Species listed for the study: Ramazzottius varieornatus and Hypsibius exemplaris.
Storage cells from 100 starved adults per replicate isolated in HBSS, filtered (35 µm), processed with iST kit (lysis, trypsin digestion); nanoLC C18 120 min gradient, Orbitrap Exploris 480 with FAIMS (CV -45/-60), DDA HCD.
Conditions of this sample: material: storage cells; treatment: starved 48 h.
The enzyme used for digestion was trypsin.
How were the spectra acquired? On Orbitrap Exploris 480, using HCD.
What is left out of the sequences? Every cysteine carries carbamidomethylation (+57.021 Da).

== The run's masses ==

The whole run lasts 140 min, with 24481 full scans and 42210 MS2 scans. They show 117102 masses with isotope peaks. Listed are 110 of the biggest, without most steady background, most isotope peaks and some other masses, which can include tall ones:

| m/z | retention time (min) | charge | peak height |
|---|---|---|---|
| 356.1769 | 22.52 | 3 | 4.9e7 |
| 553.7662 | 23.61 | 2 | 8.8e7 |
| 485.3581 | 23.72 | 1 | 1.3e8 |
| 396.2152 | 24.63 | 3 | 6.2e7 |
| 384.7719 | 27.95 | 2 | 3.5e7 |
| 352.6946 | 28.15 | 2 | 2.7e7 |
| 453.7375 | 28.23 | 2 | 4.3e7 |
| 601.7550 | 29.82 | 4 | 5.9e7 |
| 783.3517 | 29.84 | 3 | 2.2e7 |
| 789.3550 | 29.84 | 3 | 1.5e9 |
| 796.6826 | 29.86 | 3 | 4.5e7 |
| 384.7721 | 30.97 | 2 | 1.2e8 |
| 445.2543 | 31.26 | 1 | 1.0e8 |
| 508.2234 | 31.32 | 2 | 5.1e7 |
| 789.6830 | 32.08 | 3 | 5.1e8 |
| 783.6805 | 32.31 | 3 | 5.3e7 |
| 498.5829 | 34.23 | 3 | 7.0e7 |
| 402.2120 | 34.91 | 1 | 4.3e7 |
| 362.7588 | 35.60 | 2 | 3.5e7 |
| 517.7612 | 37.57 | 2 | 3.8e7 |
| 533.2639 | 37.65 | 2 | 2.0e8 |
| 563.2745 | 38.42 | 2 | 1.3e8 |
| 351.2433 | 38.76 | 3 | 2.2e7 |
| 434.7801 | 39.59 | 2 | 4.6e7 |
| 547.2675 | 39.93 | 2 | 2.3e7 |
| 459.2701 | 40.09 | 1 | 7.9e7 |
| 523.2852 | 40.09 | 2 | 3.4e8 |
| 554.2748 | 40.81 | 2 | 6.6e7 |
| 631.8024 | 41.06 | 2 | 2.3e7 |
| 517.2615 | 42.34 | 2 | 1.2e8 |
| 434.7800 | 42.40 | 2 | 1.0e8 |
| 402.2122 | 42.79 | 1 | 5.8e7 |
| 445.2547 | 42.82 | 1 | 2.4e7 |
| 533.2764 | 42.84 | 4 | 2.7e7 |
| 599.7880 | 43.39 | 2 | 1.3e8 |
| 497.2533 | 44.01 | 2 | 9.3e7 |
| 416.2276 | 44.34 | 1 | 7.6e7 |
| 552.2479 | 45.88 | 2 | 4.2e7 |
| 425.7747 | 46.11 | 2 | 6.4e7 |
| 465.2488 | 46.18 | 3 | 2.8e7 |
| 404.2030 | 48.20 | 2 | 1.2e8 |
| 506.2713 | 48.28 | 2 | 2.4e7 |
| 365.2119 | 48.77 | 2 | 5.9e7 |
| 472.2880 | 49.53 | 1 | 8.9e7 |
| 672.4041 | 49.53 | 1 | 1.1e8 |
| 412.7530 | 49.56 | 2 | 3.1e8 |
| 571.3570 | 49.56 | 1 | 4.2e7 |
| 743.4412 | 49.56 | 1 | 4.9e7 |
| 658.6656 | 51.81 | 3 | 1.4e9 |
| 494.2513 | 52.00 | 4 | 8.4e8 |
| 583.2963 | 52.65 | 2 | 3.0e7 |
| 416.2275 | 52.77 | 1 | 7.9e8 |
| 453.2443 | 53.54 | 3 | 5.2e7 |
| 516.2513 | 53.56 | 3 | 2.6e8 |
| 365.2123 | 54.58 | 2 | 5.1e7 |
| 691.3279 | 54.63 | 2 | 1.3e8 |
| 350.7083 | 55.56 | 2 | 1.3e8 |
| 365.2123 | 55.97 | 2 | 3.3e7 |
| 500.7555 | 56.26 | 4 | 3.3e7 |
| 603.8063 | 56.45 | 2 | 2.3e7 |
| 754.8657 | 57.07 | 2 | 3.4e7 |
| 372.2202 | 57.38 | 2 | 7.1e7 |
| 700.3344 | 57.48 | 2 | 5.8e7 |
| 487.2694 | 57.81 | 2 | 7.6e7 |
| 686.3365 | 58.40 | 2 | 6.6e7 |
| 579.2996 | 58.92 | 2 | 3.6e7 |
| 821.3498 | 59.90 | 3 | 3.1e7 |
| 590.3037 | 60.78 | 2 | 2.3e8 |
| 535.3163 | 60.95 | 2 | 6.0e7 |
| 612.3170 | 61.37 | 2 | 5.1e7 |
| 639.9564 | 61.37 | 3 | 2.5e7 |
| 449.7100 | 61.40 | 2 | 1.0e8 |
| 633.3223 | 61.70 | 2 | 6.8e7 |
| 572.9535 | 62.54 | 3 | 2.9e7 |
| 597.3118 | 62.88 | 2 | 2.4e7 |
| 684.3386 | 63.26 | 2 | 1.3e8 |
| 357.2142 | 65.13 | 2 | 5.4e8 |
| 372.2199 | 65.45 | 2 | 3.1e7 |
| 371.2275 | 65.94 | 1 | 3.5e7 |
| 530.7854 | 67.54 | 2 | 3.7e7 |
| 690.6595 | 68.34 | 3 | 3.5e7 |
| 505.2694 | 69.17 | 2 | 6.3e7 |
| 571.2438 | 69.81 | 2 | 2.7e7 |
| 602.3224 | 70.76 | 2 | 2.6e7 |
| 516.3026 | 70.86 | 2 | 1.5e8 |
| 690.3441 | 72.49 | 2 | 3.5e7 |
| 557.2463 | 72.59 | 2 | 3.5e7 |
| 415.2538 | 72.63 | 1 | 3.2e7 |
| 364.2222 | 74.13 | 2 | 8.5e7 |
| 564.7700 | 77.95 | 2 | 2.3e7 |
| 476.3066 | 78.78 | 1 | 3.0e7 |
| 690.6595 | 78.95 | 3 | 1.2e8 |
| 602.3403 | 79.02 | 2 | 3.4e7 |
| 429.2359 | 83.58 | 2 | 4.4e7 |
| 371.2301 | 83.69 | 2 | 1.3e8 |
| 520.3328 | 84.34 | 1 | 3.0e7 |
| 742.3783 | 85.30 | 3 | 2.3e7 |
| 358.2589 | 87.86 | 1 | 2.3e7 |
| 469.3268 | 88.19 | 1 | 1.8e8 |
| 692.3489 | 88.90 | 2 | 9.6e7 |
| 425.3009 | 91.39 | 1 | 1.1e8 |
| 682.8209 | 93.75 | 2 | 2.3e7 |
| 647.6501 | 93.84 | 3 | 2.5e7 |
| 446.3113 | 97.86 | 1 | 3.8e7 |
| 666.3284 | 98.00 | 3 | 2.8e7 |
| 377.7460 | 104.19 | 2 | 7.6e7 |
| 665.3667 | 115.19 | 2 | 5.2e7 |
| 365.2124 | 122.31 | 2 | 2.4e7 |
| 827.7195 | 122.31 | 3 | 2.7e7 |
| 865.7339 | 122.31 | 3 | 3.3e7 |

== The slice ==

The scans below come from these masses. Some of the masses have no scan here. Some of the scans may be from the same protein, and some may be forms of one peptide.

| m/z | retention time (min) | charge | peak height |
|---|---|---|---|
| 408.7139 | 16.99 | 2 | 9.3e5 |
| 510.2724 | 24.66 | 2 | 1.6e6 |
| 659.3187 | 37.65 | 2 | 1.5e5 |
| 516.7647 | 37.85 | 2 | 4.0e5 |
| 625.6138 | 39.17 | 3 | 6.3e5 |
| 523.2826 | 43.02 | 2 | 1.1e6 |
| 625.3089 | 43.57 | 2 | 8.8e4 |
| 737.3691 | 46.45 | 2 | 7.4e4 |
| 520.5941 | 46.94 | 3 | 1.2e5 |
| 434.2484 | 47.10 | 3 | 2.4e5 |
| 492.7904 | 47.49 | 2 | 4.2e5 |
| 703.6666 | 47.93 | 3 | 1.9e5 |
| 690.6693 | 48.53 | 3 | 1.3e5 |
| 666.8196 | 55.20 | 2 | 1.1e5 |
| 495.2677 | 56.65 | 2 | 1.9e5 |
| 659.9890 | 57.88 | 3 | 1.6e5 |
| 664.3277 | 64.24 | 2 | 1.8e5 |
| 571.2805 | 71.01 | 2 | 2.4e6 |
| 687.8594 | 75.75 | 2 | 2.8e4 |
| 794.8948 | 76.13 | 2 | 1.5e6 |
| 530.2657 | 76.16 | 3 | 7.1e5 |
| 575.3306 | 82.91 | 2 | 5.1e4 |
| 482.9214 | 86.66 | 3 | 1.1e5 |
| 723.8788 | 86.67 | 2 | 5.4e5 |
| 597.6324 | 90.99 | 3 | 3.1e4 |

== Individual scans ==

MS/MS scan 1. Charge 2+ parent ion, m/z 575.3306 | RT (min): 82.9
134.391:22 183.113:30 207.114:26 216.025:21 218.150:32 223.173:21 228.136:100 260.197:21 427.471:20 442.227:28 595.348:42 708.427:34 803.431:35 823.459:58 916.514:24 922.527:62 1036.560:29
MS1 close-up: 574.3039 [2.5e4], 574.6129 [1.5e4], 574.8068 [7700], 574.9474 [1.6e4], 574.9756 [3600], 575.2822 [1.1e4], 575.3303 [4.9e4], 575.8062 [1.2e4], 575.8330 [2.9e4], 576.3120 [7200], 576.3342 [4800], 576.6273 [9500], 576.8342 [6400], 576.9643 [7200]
Rank 1: LNVDIYTIAK
How sure: 0.99
Peak annotations:
ion	m/z
y(2)	218.150
b(2)	228.136
b(4)	442.227
y(5)	595.348
y(6)	708.427
y(7)	823.459
y(8)	922.527
y(9)	1036.560

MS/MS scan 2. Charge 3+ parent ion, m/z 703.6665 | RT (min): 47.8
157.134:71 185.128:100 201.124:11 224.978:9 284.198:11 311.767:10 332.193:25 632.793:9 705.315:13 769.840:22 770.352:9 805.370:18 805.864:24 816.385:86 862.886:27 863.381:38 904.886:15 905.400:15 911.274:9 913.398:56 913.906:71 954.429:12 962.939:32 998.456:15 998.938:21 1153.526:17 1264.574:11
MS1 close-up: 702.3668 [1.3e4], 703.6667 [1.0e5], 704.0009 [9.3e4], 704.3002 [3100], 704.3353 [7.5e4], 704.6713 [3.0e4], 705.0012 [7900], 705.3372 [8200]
Rank 1: IAVTDAEQQAEHPGNTDGQK
How sure: 0.99
Peak annotations:
ion	m/z
a(2)	157.134
b(2)	185.128
VT internal	201.124
b(3)	284.198
y(3)	332.193
y(12)-NH3 2+	632.793
y(13) 2+	705.315
y(14) 2+	769.840
y(15) 2+	805.370
y(8)	816.385
y(16) 2+	862.886
y(16) 2+ 13C	863.381
y(17)-NH3 2+	904.886
y(17) 2+	913.398
y(17) 2+ 13C	913.906
y(18)-NH3 2+	954.429
y(18) 2+	962.939
y(19) 2+	998.456
y(11)	1153.526
y(12)-NH3	1264.574

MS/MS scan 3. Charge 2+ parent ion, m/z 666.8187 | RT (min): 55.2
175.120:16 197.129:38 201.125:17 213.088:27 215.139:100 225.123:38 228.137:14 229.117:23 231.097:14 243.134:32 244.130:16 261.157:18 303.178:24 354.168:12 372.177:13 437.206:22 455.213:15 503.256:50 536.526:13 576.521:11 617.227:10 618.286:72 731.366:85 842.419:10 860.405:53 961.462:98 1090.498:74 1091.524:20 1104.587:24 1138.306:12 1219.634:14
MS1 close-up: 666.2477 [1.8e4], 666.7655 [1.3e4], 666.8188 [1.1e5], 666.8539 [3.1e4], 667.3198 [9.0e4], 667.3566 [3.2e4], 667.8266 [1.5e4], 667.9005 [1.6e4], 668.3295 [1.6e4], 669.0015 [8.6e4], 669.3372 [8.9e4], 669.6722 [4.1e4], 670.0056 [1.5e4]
Rank 1: ELETELDAEQR
How sure: 0.99
Peak annotations:
ion	m/z
y(1)	175.120
LD-CO internal	201.125
ET-H2O internal	213.088
a(2)	215.139
b(2)-H2O	225.123
LD internal	229.117
ET internal	231.097
b(2)	243.134
y(2)	303.178
b(3)-H2O	354.168
b(3)	372.177
b(4)-H2O	455.213
y(4)	503.256
y(5)	618.286
y(6)	731.366
y(7)	860.405
y(8)	961.462
y(9)	1090.498

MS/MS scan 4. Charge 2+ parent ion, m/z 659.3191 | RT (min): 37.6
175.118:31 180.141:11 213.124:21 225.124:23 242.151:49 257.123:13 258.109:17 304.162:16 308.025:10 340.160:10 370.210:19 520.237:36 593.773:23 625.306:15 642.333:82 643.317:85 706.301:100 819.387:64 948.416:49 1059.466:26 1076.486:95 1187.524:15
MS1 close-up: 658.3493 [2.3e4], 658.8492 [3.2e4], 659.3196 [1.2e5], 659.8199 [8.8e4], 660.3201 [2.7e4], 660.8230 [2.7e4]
Rank 1: LQQELGESEER
How sure: 0.99
Peak annotations:
ion	m/z
y(1)	175.118
b(2)-NH3	225.124
b(2)	242.151
QQ internal	257.123
QE internal	258.109
y(2)	304.162
b(3)	370.210
y(4)	520.237
y(10)-H2O 2+	593.773
y(6)	706.301
y(7)	819.387
y(8)	948.416
y(9)-NH3	1059.466
y(9)	1076.486
y(10)-NH3	1187.524

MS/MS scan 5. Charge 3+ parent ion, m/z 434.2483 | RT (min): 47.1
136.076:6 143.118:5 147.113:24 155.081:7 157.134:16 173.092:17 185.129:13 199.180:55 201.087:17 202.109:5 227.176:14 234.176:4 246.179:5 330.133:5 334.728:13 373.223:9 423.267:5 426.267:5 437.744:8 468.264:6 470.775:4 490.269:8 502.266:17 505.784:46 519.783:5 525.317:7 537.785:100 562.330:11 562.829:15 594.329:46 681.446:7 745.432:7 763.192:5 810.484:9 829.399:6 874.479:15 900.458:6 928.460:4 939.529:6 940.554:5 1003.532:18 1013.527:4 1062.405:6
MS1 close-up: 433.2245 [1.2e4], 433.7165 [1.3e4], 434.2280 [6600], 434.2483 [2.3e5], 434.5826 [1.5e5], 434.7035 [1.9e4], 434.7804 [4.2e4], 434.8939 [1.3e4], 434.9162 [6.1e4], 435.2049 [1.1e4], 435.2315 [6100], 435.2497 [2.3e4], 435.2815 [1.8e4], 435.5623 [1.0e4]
Rank 1: LLAEEVRPM[+15.9949]VK
How sure: 0.99
Peak annotations:
ion	m/z
y(1)	147.113
LA-CO internal	157.134
AE-CO internal	173.092
LA internal	185.129
a(2)	199.180
AE internal	201.087
b(2)	227.176
y(2)	246.179
y(6) 2+	373.223
y(7) 2+	437.744
y(4)	490.269
y(8) 2+	502.266
y(9)-CH4SO 2+	505.784
y(9) 2+	537.785
y(10)-CH4SO 2+	562.330
y(10) 2+	594.329
y(6)-CH4SO	681.446
y(6)	745.432
y(7)-CH4SO	810.484
y(7)	874.479
y(8)-CH4SO	939.529
y(8)	1003.532

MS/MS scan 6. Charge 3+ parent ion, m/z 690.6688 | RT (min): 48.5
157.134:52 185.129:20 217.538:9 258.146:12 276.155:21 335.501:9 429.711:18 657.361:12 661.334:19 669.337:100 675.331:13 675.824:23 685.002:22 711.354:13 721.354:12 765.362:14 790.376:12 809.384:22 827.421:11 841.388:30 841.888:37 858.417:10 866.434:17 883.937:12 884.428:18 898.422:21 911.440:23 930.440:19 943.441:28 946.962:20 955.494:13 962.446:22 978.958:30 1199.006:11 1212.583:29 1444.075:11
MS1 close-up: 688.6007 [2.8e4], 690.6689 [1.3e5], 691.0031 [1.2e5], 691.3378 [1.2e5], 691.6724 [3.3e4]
Rank 1: LADELRQEQEHAM[+15.9949]NIEK
How sure: 0.99
Peak annotations:
ion	m/z
a(2)	157.134
b(2)	185.129
y(2)-H2O	258.146
y(2)	276.155
y(7) 2+	429.711
y(6)-CH4SO	657.361
precursor-CH4SO 3+	669.337
b(11) 2+	675.331
precursor-NH3 3+	685.002
y(6)	721.354
b(14) 2+	841.388
b(14) 2+ 13C	841.888
y(7)	858.417
y(15)-CH4SO 2+	911.440
y(15) 2+	943.441
y(16)-CH4SO 2+	946.962
b(8)	955.494
b(16) 2+	962.446
y(16) 2+	978.958
b(10)	1212.583

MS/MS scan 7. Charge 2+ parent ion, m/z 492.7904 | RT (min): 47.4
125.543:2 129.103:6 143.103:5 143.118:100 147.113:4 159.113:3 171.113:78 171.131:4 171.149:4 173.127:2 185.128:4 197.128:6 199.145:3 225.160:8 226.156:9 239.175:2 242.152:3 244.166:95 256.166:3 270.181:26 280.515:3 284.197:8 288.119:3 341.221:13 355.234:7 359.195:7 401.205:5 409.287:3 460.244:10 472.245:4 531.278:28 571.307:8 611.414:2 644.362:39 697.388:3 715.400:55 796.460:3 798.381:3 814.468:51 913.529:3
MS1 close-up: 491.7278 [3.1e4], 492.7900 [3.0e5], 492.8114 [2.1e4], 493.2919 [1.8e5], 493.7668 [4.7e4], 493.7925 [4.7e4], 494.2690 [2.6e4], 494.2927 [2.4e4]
Rank 1: AVVALATDPK
How sure: 0.99
Peak annotations:
ion	m/z
y(1)-H2O	129.103
a(2)	143.118
y(1)	147.113
b(2)	171.113
VV-CO internal	171.149
AL internal	185.128
VV internal	199.145
y(2)-H2O	226.156
y(2)	244.166
ALA internal	256.166
b(3)	270.181
VAL internal	284.197
ATD internal	288.119
b(4)	341.221
VALA internal	355.234
y(3)	359.195
LATD internal	401.205
y(4)	460.244
y(5)	531.278
y(6)	644.362
y(7)-H2O	697.388
y(7)	715.400
y(8)-H2O	796.460
y(8)	814.468
y(9)	913.529

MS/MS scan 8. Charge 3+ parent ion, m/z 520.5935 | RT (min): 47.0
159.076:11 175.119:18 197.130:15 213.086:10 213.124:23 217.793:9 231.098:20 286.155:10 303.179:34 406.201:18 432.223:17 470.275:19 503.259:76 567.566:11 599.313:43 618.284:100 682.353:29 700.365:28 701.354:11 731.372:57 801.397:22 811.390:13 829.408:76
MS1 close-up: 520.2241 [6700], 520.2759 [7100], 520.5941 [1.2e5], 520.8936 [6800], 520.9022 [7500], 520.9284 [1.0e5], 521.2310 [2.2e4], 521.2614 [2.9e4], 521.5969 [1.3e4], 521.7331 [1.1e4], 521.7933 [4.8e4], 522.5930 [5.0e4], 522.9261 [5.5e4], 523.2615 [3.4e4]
Relative to scan 3, the neutral mass is about 227.14 Da heavier. The peaks in common include that scan's y(1), y(2), y(4), y(5) and y(6). Moved by the same mass: that scan's b(2) to 470.275 (b(4) here), b(3) to 599.313 (b(5) here).
Rank 1: ARELETELDAEQR
How sure: 0.99
Peak annotations:
ion	m/z
y(1)	175.119
ET-H2O internal	213.086
ET internal	231.098
y(2)-NH3	286.155
y(2)	303.179
b(7)-H2O 2+	406.201
y(3)	432.223
b(4)	470.275
y(4)	503.259
b(5)	599.313
y(5)	618.284
b(6)-H2O	682.353
b(6)	700.365
y(6)	731.372
b(7)-H2O	811.390
b(7)	829.408

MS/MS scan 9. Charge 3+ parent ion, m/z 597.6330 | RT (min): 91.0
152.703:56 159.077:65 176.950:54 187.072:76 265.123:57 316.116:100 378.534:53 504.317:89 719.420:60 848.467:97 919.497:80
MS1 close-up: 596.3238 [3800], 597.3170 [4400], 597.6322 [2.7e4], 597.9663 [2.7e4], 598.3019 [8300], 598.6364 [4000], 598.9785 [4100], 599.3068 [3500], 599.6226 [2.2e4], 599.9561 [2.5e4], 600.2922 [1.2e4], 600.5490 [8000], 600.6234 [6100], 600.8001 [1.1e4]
Rank 1: DAEITDQVAESQPFLK
How sure: 0.90
Peak annotations:
ion	m/z
a(2)	159.077
b(2)	187.072
b(3)	316.116
y(4)	504.317
y(6)	719.420
y(7)	848.467
y(8)	919.497

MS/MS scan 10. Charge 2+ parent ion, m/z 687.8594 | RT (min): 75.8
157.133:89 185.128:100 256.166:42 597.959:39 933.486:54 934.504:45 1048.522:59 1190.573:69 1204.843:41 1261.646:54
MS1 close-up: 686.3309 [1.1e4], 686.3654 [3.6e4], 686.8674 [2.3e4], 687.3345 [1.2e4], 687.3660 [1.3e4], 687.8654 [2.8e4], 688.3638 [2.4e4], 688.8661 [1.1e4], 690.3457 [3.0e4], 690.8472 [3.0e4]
Rank 1: IAAADTDLESALGK
How sure: 0.90
Peak annotations:
ion	m/z
a(2)	157.133
b(2)	185.128
b(3)	256.166
y(9)	933.486
y(10)	1048.522
y(12)	1190.573
y(13)	1261.646

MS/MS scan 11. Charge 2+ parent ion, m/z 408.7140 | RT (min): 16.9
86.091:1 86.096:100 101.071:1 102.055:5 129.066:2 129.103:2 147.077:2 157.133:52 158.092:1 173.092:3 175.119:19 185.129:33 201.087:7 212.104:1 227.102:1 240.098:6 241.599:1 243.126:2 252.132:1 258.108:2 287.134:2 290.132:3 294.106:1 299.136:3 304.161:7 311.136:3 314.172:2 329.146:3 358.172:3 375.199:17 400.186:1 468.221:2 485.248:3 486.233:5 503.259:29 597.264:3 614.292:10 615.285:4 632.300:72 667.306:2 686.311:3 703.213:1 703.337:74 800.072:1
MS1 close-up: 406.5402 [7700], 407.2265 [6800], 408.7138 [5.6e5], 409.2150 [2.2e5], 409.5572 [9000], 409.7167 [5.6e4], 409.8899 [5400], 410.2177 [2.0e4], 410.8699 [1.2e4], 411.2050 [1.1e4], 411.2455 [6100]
Rank 1: LAEQAER
How sure: 0.99
Peak annotations:
ion	m/z
immonium L/I	86.096
immonium Q	101.071
immonium E	102.055
a(2)	157.133
y(1)-NH3	158.092
AE-CO internal	173.092
y(1)	175.119
b(2)	185.129
AE internal	201.087
EQ-H2O internal	240.098
y(4)-H2O 2+	243.126
y(4) 2+	252.132
EQ internal	258.108
y(2)-NH3	287.134
y(2)	304.161
AEQ-H2O internal	311.136
b(3)	314.172
AEQ internal	329.146
y(3)-NH3	358.172
y(3)	375.199
AEQA internal	400.186
y(4)-H2O	485.248
y(4)-NH3	486.233
y(4)	503.259
y(5)-H2O	614.292
y(5)	632.300
y(6)-NH3	686.311
y(6)	703.337

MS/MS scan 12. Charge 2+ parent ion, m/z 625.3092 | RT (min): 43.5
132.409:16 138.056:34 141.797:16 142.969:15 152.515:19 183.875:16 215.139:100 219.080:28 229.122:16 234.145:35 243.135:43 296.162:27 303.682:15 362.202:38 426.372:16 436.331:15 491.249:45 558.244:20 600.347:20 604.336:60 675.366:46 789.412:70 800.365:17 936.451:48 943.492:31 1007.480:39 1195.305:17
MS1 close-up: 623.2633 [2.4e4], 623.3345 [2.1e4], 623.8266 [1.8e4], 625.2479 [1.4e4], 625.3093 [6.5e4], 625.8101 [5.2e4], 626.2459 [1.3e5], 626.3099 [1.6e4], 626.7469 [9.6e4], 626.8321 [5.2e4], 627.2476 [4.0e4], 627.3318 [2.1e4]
Rank 1: ELAM[+15.9949]NALEQSK
How sure: 0.99
Peak annotations:
ion	m/z
a(2)	215.139
AM[+15.9949] internal	219.080
y(2)	234.145
b(2)	243.135
b(3)-H2O	296.162
y(3)	362.202
y(4)	491.249
y(5)	604.336
y(6)	675.366
y(7)	789.412
y(8)	936.451
y(9)-CH4SO	943.492
y(9)	1007.480

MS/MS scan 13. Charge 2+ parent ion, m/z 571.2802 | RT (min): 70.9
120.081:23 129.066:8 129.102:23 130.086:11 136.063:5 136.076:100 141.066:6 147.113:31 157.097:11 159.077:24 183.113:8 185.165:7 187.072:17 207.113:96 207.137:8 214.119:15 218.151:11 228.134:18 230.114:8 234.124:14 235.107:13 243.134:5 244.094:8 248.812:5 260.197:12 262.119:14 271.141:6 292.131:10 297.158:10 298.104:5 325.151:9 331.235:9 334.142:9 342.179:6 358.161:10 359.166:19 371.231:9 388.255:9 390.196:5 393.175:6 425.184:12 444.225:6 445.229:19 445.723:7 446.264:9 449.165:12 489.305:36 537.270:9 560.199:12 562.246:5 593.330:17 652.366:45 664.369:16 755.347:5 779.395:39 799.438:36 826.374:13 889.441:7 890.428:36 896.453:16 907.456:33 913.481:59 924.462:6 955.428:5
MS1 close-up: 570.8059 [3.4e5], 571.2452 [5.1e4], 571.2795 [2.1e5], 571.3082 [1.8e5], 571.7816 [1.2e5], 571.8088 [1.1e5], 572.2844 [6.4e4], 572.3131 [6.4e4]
Rank 1: AYQDAFDIAK
How sure: 0.99
Peak annotations:
ion	m/z
immonium F	120.081
y(1)-H2O	129.102
y(1)-NH3	130.086
immonium Y	136.076
y(1)	147.113
DA-CO internal	159.077
DA internal	187.072
a(2)	207.113
y(2)	218.151
b(2)	235.107
QD internal	244.094
YQ internal	292.131
y(3)	331.235
DAF internal	334.142
y(8)-H2O 2+	445.229
y(4)	446.264
DAFD internal	449.165
y(5)	593.330
y(6)	664.369
y(7)	779.395
y(8)-H2O	889.441
y(8)-NH3	890.428
y(8)	907.456
Another precursor seems to contribute: AGVNFYTQLK, 2+, precursor 570.81. Ions: b(2) 129.066, b(3) 228.134, y(2) 260.197, b(4) 342.179, y(3) 388.255, y(4) 489.305, y(5) 652.366, y(6) 799.438, y(7) 913.481

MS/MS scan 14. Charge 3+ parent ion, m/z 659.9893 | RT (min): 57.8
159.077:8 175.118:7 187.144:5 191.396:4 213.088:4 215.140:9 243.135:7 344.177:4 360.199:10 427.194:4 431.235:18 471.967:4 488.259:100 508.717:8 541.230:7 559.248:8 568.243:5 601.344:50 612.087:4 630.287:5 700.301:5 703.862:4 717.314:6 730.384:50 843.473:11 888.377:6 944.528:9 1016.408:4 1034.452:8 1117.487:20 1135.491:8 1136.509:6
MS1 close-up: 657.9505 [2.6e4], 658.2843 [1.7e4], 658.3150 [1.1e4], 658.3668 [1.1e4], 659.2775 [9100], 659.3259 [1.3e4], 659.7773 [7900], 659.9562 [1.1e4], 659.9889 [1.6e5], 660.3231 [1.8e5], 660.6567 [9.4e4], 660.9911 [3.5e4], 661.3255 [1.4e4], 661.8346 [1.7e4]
Rank 1: TGAGSANASSTETLELGANAR
How sure: 0.99
Peak annotations:
ion	m/z
b(2)	159.077
y(1)	175.118
TL-CO internal	187.144
TL internal	215.140
LE internal	243.135
y(3)	360.199
b(6)-H2O	427.194
y(4)	431.235
y(5)	488.259
b(7)-H2O	541.230
b(7)	559.248
y(6)	601.344
b(8)	630.287
b(9)-NH3	700.301
b(9)	717.314
y(7)	730.384
y(8)	843.473
b(11)-NH3	888.377
y(9)	944.528
b(12)	1034.452
b(13)-H2O	1117.487
b(13)	1135.491

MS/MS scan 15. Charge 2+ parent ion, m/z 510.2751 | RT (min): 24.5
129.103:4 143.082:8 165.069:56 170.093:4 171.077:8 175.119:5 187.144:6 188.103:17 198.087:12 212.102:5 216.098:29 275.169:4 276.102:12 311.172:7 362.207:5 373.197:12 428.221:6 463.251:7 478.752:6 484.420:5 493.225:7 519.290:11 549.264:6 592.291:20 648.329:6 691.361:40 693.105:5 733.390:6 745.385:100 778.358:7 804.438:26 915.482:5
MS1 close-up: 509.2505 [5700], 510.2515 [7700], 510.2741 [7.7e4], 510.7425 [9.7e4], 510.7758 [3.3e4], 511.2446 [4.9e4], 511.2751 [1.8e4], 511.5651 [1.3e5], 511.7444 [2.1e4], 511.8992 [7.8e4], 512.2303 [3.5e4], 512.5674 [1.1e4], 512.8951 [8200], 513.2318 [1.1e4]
Rank 1: NTIVETSQK
How sure: 0.99
Peak annotations:
ion	m/z
y(1)-H2O	129.103
a(2)	188.103
b(2)-H2O	198.087
b(2)	216.098
y(2)	275.169
b(3)-H2O	311.172
y(3)	362.207
y(4)	463.251
y(5)	592.291
y(6)	691.361
b(7)	745.385
y(7)	804.438

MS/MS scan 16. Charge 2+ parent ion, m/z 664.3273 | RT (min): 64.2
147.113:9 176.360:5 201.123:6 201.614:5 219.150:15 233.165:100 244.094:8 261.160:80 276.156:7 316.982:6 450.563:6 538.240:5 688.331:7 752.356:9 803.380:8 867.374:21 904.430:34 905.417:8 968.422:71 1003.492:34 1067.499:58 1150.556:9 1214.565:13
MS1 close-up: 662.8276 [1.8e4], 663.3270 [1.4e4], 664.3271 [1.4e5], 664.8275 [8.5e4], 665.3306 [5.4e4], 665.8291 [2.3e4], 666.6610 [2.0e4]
Rank 1: IFVTDM[+15.9949]DTIEK
How sure: 0.99
Peak annotations:
ion	m/z
y(1)	147.113
VT internal	201.123
a(2)	233.165
b(2)	261.160
y(2)	276.156
y(6)	752.356
y(7)-CH4SO	803.380
y(7)	867.374
y(8)-CH4SO	904.430
y(8)	968.422
y(9)-CH4SO	1003.492
y(9)	1067.499
y(10)	1214.565

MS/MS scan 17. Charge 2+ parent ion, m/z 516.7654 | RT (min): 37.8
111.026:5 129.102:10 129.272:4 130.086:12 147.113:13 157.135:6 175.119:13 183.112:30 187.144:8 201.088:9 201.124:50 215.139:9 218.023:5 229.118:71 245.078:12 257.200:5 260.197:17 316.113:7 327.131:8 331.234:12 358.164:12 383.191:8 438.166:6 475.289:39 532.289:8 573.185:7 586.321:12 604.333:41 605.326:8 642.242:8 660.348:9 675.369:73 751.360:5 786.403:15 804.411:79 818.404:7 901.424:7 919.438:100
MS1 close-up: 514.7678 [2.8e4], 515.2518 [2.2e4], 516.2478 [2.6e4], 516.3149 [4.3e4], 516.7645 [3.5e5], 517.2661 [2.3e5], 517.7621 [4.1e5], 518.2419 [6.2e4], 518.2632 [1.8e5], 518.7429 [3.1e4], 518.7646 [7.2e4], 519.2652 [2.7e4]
Rank 1: LDEAEGSALK
How sure: 0.99
Peak annotations:
ion	m/z
y(1)-H2O	129.102
y(1)-NH3	130.086
y(1)	147.113
EA internal	201.088
a(2)	201.124
b(2)	229.118
DE internal	245.078
y(2)	260.197
DEA internal	316.113
y(3)	331.234
b(3)	358.164
y(5)	475.289
y(6)-H2O	586.321
y(6)	604.333
y(7)	675.369
y(8)-H2O	786.403
y(8)	804.411
y(9)-H2O	901.424
y(9)	919.438

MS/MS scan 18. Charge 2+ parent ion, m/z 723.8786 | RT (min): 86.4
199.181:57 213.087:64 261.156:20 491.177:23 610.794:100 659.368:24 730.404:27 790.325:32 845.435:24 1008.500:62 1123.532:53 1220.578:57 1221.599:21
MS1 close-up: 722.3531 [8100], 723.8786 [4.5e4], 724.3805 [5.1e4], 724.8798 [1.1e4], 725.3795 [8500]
Rank 1: LLPDYDALDVANK
How sure: 0.99
Peak annotations:
ion	m/z
a(2)	199.181
PD internal	213.087
y(2)	261.156
PDYD internal	491.177
y(11) 2+	610.794
y(6)	659.368
y(7)	730.404
y(8)	845.435
y(9)	1008.500
y(10)	1123.532
y(11)	1220.578

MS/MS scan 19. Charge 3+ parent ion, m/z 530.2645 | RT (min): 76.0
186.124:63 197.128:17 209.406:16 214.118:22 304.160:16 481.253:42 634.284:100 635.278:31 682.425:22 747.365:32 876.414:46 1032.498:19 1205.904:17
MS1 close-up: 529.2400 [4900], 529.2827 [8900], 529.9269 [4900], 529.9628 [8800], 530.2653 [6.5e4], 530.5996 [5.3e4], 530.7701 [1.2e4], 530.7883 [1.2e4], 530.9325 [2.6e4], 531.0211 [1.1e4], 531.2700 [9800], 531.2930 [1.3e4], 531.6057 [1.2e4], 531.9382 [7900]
Rank 1: NVTELGVELSNEER
How sure: 0.90
Peak annotations:
ion	m/z
a(2)	186.124
b(2)	214.118
y(2)	304.160
y(5)	634.284
y(6)	747.365
y(7)	876.414
y(9)	1032.498

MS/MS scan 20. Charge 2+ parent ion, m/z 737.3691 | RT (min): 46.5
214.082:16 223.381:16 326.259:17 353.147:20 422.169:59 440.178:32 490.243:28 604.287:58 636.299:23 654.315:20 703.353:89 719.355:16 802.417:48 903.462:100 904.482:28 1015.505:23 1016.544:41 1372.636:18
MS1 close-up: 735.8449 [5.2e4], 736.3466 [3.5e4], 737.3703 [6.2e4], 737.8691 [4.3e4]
Rank 1: EPSGSLTVVNGNSGR
How sure: 0.90
Peak annotations:
ion	m/z
b(4)-H2O	353.147
b(5)-H2O	440.178
y(5)	490.243
y(6)	604.287
b(7)-H2O	654.315
y(7)	703.353
y(8)	802.417
y(9)	903.462
y(10)	1016.544

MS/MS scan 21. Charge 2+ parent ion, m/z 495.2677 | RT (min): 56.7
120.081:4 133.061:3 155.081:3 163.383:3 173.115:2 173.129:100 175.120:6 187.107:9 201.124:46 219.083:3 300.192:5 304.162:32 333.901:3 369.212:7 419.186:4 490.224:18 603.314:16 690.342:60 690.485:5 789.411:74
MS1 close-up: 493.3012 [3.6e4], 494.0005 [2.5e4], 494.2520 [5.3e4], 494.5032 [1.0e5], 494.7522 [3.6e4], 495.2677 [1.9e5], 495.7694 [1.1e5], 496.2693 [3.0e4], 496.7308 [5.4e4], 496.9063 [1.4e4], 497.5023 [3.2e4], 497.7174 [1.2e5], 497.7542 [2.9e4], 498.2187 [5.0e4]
Rank 1: SIVSIADER
How sure: 0.99
Peak annotations:
ion	m/z
a(2)	173.129
y(1)	175.120
VS internal	187.107
b(2)	201.124
b(3)	300.192
y(2)	304.162
b(4)-H2O	369.212
y(3)	419.186
y(4)	490.224
y(5)	603.314
y(6)	690.342
y(7)	789.411

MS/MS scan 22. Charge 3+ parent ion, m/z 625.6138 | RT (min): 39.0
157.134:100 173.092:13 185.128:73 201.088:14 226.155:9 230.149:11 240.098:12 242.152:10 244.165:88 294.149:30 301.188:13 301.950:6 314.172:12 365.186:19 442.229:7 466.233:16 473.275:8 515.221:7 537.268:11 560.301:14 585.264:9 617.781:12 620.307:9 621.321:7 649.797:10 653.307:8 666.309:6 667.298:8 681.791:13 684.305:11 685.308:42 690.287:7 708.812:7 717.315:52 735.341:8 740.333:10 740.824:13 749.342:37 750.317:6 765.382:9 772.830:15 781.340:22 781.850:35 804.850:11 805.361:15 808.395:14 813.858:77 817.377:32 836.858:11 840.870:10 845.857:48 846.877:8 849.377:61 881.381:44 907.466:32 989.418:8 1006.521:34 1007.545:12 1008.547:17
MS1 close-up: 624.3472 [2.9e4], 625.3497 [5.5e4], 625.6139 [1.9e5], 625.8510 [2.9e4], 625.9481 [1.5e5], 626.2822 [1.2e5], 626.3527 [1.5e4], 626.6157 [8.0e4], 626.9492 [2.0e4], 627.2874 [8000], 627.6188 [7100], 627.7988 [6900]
Compared with scan 11, this peptide measures about 1058.41 Da heavier. Shared peaks include scan 11's b(2) and b(3). Shifted by that mass, divided by the ion's charge: that scan's y(4) 2+ to 781.340 (y(13) 2+ here).
Rank 1: LAEQAERYDDM[+15.9949]ATAM[+15.9949]K
How sure: 0.99
Peak annotations:
ion	m/z
a(2)	157.134
b(2)	185.128
y(2)-CH4SO	230.149
y(2)	294.149
y(3)-CH4SO	301.188
b(3)	314.172
y(3)	365.186
b(4)	442.229
y(4)	466.233
y(5)-CH4SO	473.275
y(5)	537.268
y(6)-CH4SO	620.307
y(11) 2+	681.791
y(6)	684.305
y(12)-CH4SO 2+	685.308
y(12) 2+	717.315
y(13)-NH3 2+	772.830
y(13) 2+	781.340
y(14)-CH4SO 2+	813.858
y(14)-H2O 2+	836.858
y(14) 2+	845.857
y(15)-CH4SO 2+	849.377
y(15) 2+	881.381

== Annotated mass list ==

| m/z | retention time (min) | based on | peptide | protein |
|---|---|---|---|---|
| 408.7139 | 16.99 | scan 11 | LAEQAER | 14-3-3 protein zeta (A0A1W0WM90) |
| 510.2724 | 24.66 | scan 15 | NTIVETSQK | 14-3-3 protein zeta (A0A1W0WM90) |
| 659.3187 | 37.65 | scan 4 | LQQELGESEER | Myosin heavy chain, muscle (A0A1W0X9Z6) |
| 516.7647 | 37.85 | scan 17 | LDEAEGSALK | Myosin heavy chain, muscle (A0A1W0X9Z6) |
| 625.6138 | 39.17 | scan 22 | LAEQAERYDDM[+15.9949]ATAM[+15.9949]K | 14-3-3 protein zeta (A0A1W0WM90) |
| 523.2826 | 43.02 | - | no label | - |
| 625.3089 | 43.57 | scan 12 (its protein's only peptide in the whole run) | ELAM[+15.9949]NALEQSK | CAHS6 (A0A1D1UM97) (rests on one peptide) |
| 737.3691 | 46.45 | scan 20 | EPSGSLTVVNGNSGR | Adenylosuccinate synthetase (A0A1W0WXY3) |
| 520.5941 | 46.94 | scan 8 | ARELETELDAEQR | Myosin heavy chain, muscle (A0A1W0X9Z6) |
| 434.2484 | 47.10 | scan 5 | LLAEEVRPM[+15.9949]VK | Adenylosuccinate synthetase (A0A1W0WXY3) |
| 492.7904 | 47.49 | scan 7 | AVVALATDPK | Dehydrogenase/reductase SDR family member 1 (A0A1W0X3E0) |
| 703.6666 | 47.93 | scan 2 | IAVTDAEQQAEHPGNTDGQK | E1 ubiquitin-activating enzyme (A0A1W0X683) |
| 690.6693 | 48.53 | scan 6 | LADELRQEQEHAM[+15.9949]NIEK | Myosin heavy chain, muscle (A0A1W0X9Z6) |
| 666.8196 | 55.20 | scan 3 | ELETELDAEQR | Myosin heavy chain, muscle (A0A1W0X9Z6) |
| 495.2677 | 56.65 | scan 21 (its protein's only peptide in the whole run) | SIVSIADER | MARVEL domain-containing protein (A0A1W0XER9) (rests on one peptide) |
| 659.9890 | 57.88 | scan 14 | TGAGSANASSTETLELGANAR | Dehydrogenase/reductase SDR family member 1 (A0A1W0X3E0) |
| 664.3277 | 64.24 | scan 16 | IFVTDM[+15.9949]DTIEK | E1 ubiquitin-activating enzyme (A0A1W0X683) |
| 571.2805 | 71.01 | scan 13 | AYQDAFDIAK | 14-3-3 protein zeta (A0A1W0WM90) |
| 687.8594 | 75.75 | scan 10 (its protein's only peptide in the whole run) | IAAADTDLESALGK | RNA cytidine acetyltransferase (A0A1W0WMJ8) (rests on one peptide) |
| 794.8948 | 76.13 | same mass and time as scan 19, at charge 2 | NVTELGVELSNEER | 14-3-3 protein zeta (A0A1W0WM90) |
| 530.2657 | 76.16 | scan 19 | NVTELGVELSNEER | 14-3-3 protein zeta (A0A1W0WM90) |
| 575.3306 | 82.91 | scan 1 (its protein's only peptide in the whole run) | LNVDIYTIAK | Extended synaptotagmin-2 (A0A1W0X9H1) (rests on one peptide) |
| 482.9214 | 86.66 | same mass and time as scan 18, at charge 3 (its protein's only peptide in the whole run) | LLPDYDALDVANK | Large ribosomal subunit protein uL23 N-terminal domain-containing protein (A0A1D1W1L7) (rests on one peptide) |
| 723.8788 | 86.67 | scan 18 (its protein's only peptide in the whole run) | LLPDYDALDVANK | Large ribosomal subunit protein uL23 N-terminal domain-containing protein (A0A1D1W1L7) (rests on one peptide) |
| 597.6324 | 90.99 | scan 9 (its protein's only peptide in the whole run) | DAEITDQVAESQPFLK | Calcium-transporting ATPase (A0A1W0WP78) (rests on one peptide) |

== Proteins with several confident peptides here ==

- Scans 2 and 16: 2 peptides of E1 ubiquitin-activating enzyme (BV898_03325, A0A1W0X683). These scans cover residues 622-632 and 929-948 of its 1187 residues.
- Scans 3, 4, 6, 8 and 17: 5 peptides of Myosin heavy chain, muscle (BV898_01897, A0A1W0X9Z6). These scans cover residues 1767-1783, 1799-1808, 1821-1833 and 1901-1911 of its 1953 residues.
- Scans 5 and 20: 2 peptides of Adenylosuccinate synthetase (BV898_05850, A0A1W0WXY3). These scans cover residues 7-21 and 224-234 of its 459 residues.
- Scans 7 and 14: 2 peptides of Dehydrogenase/reductase SDR family member 1 (BV898_04133, A0A1W0X3E0). These scans cover residues 435-455 and 472-481 of its 521 residues.
- Scans 11, 13, 15, 19 and 22: 5 peptides of 14-3-3 protein zeta (BV898_09600, A0A1W0WM90). These scans cover residues 12-41 and 139-157 of its 245 residues.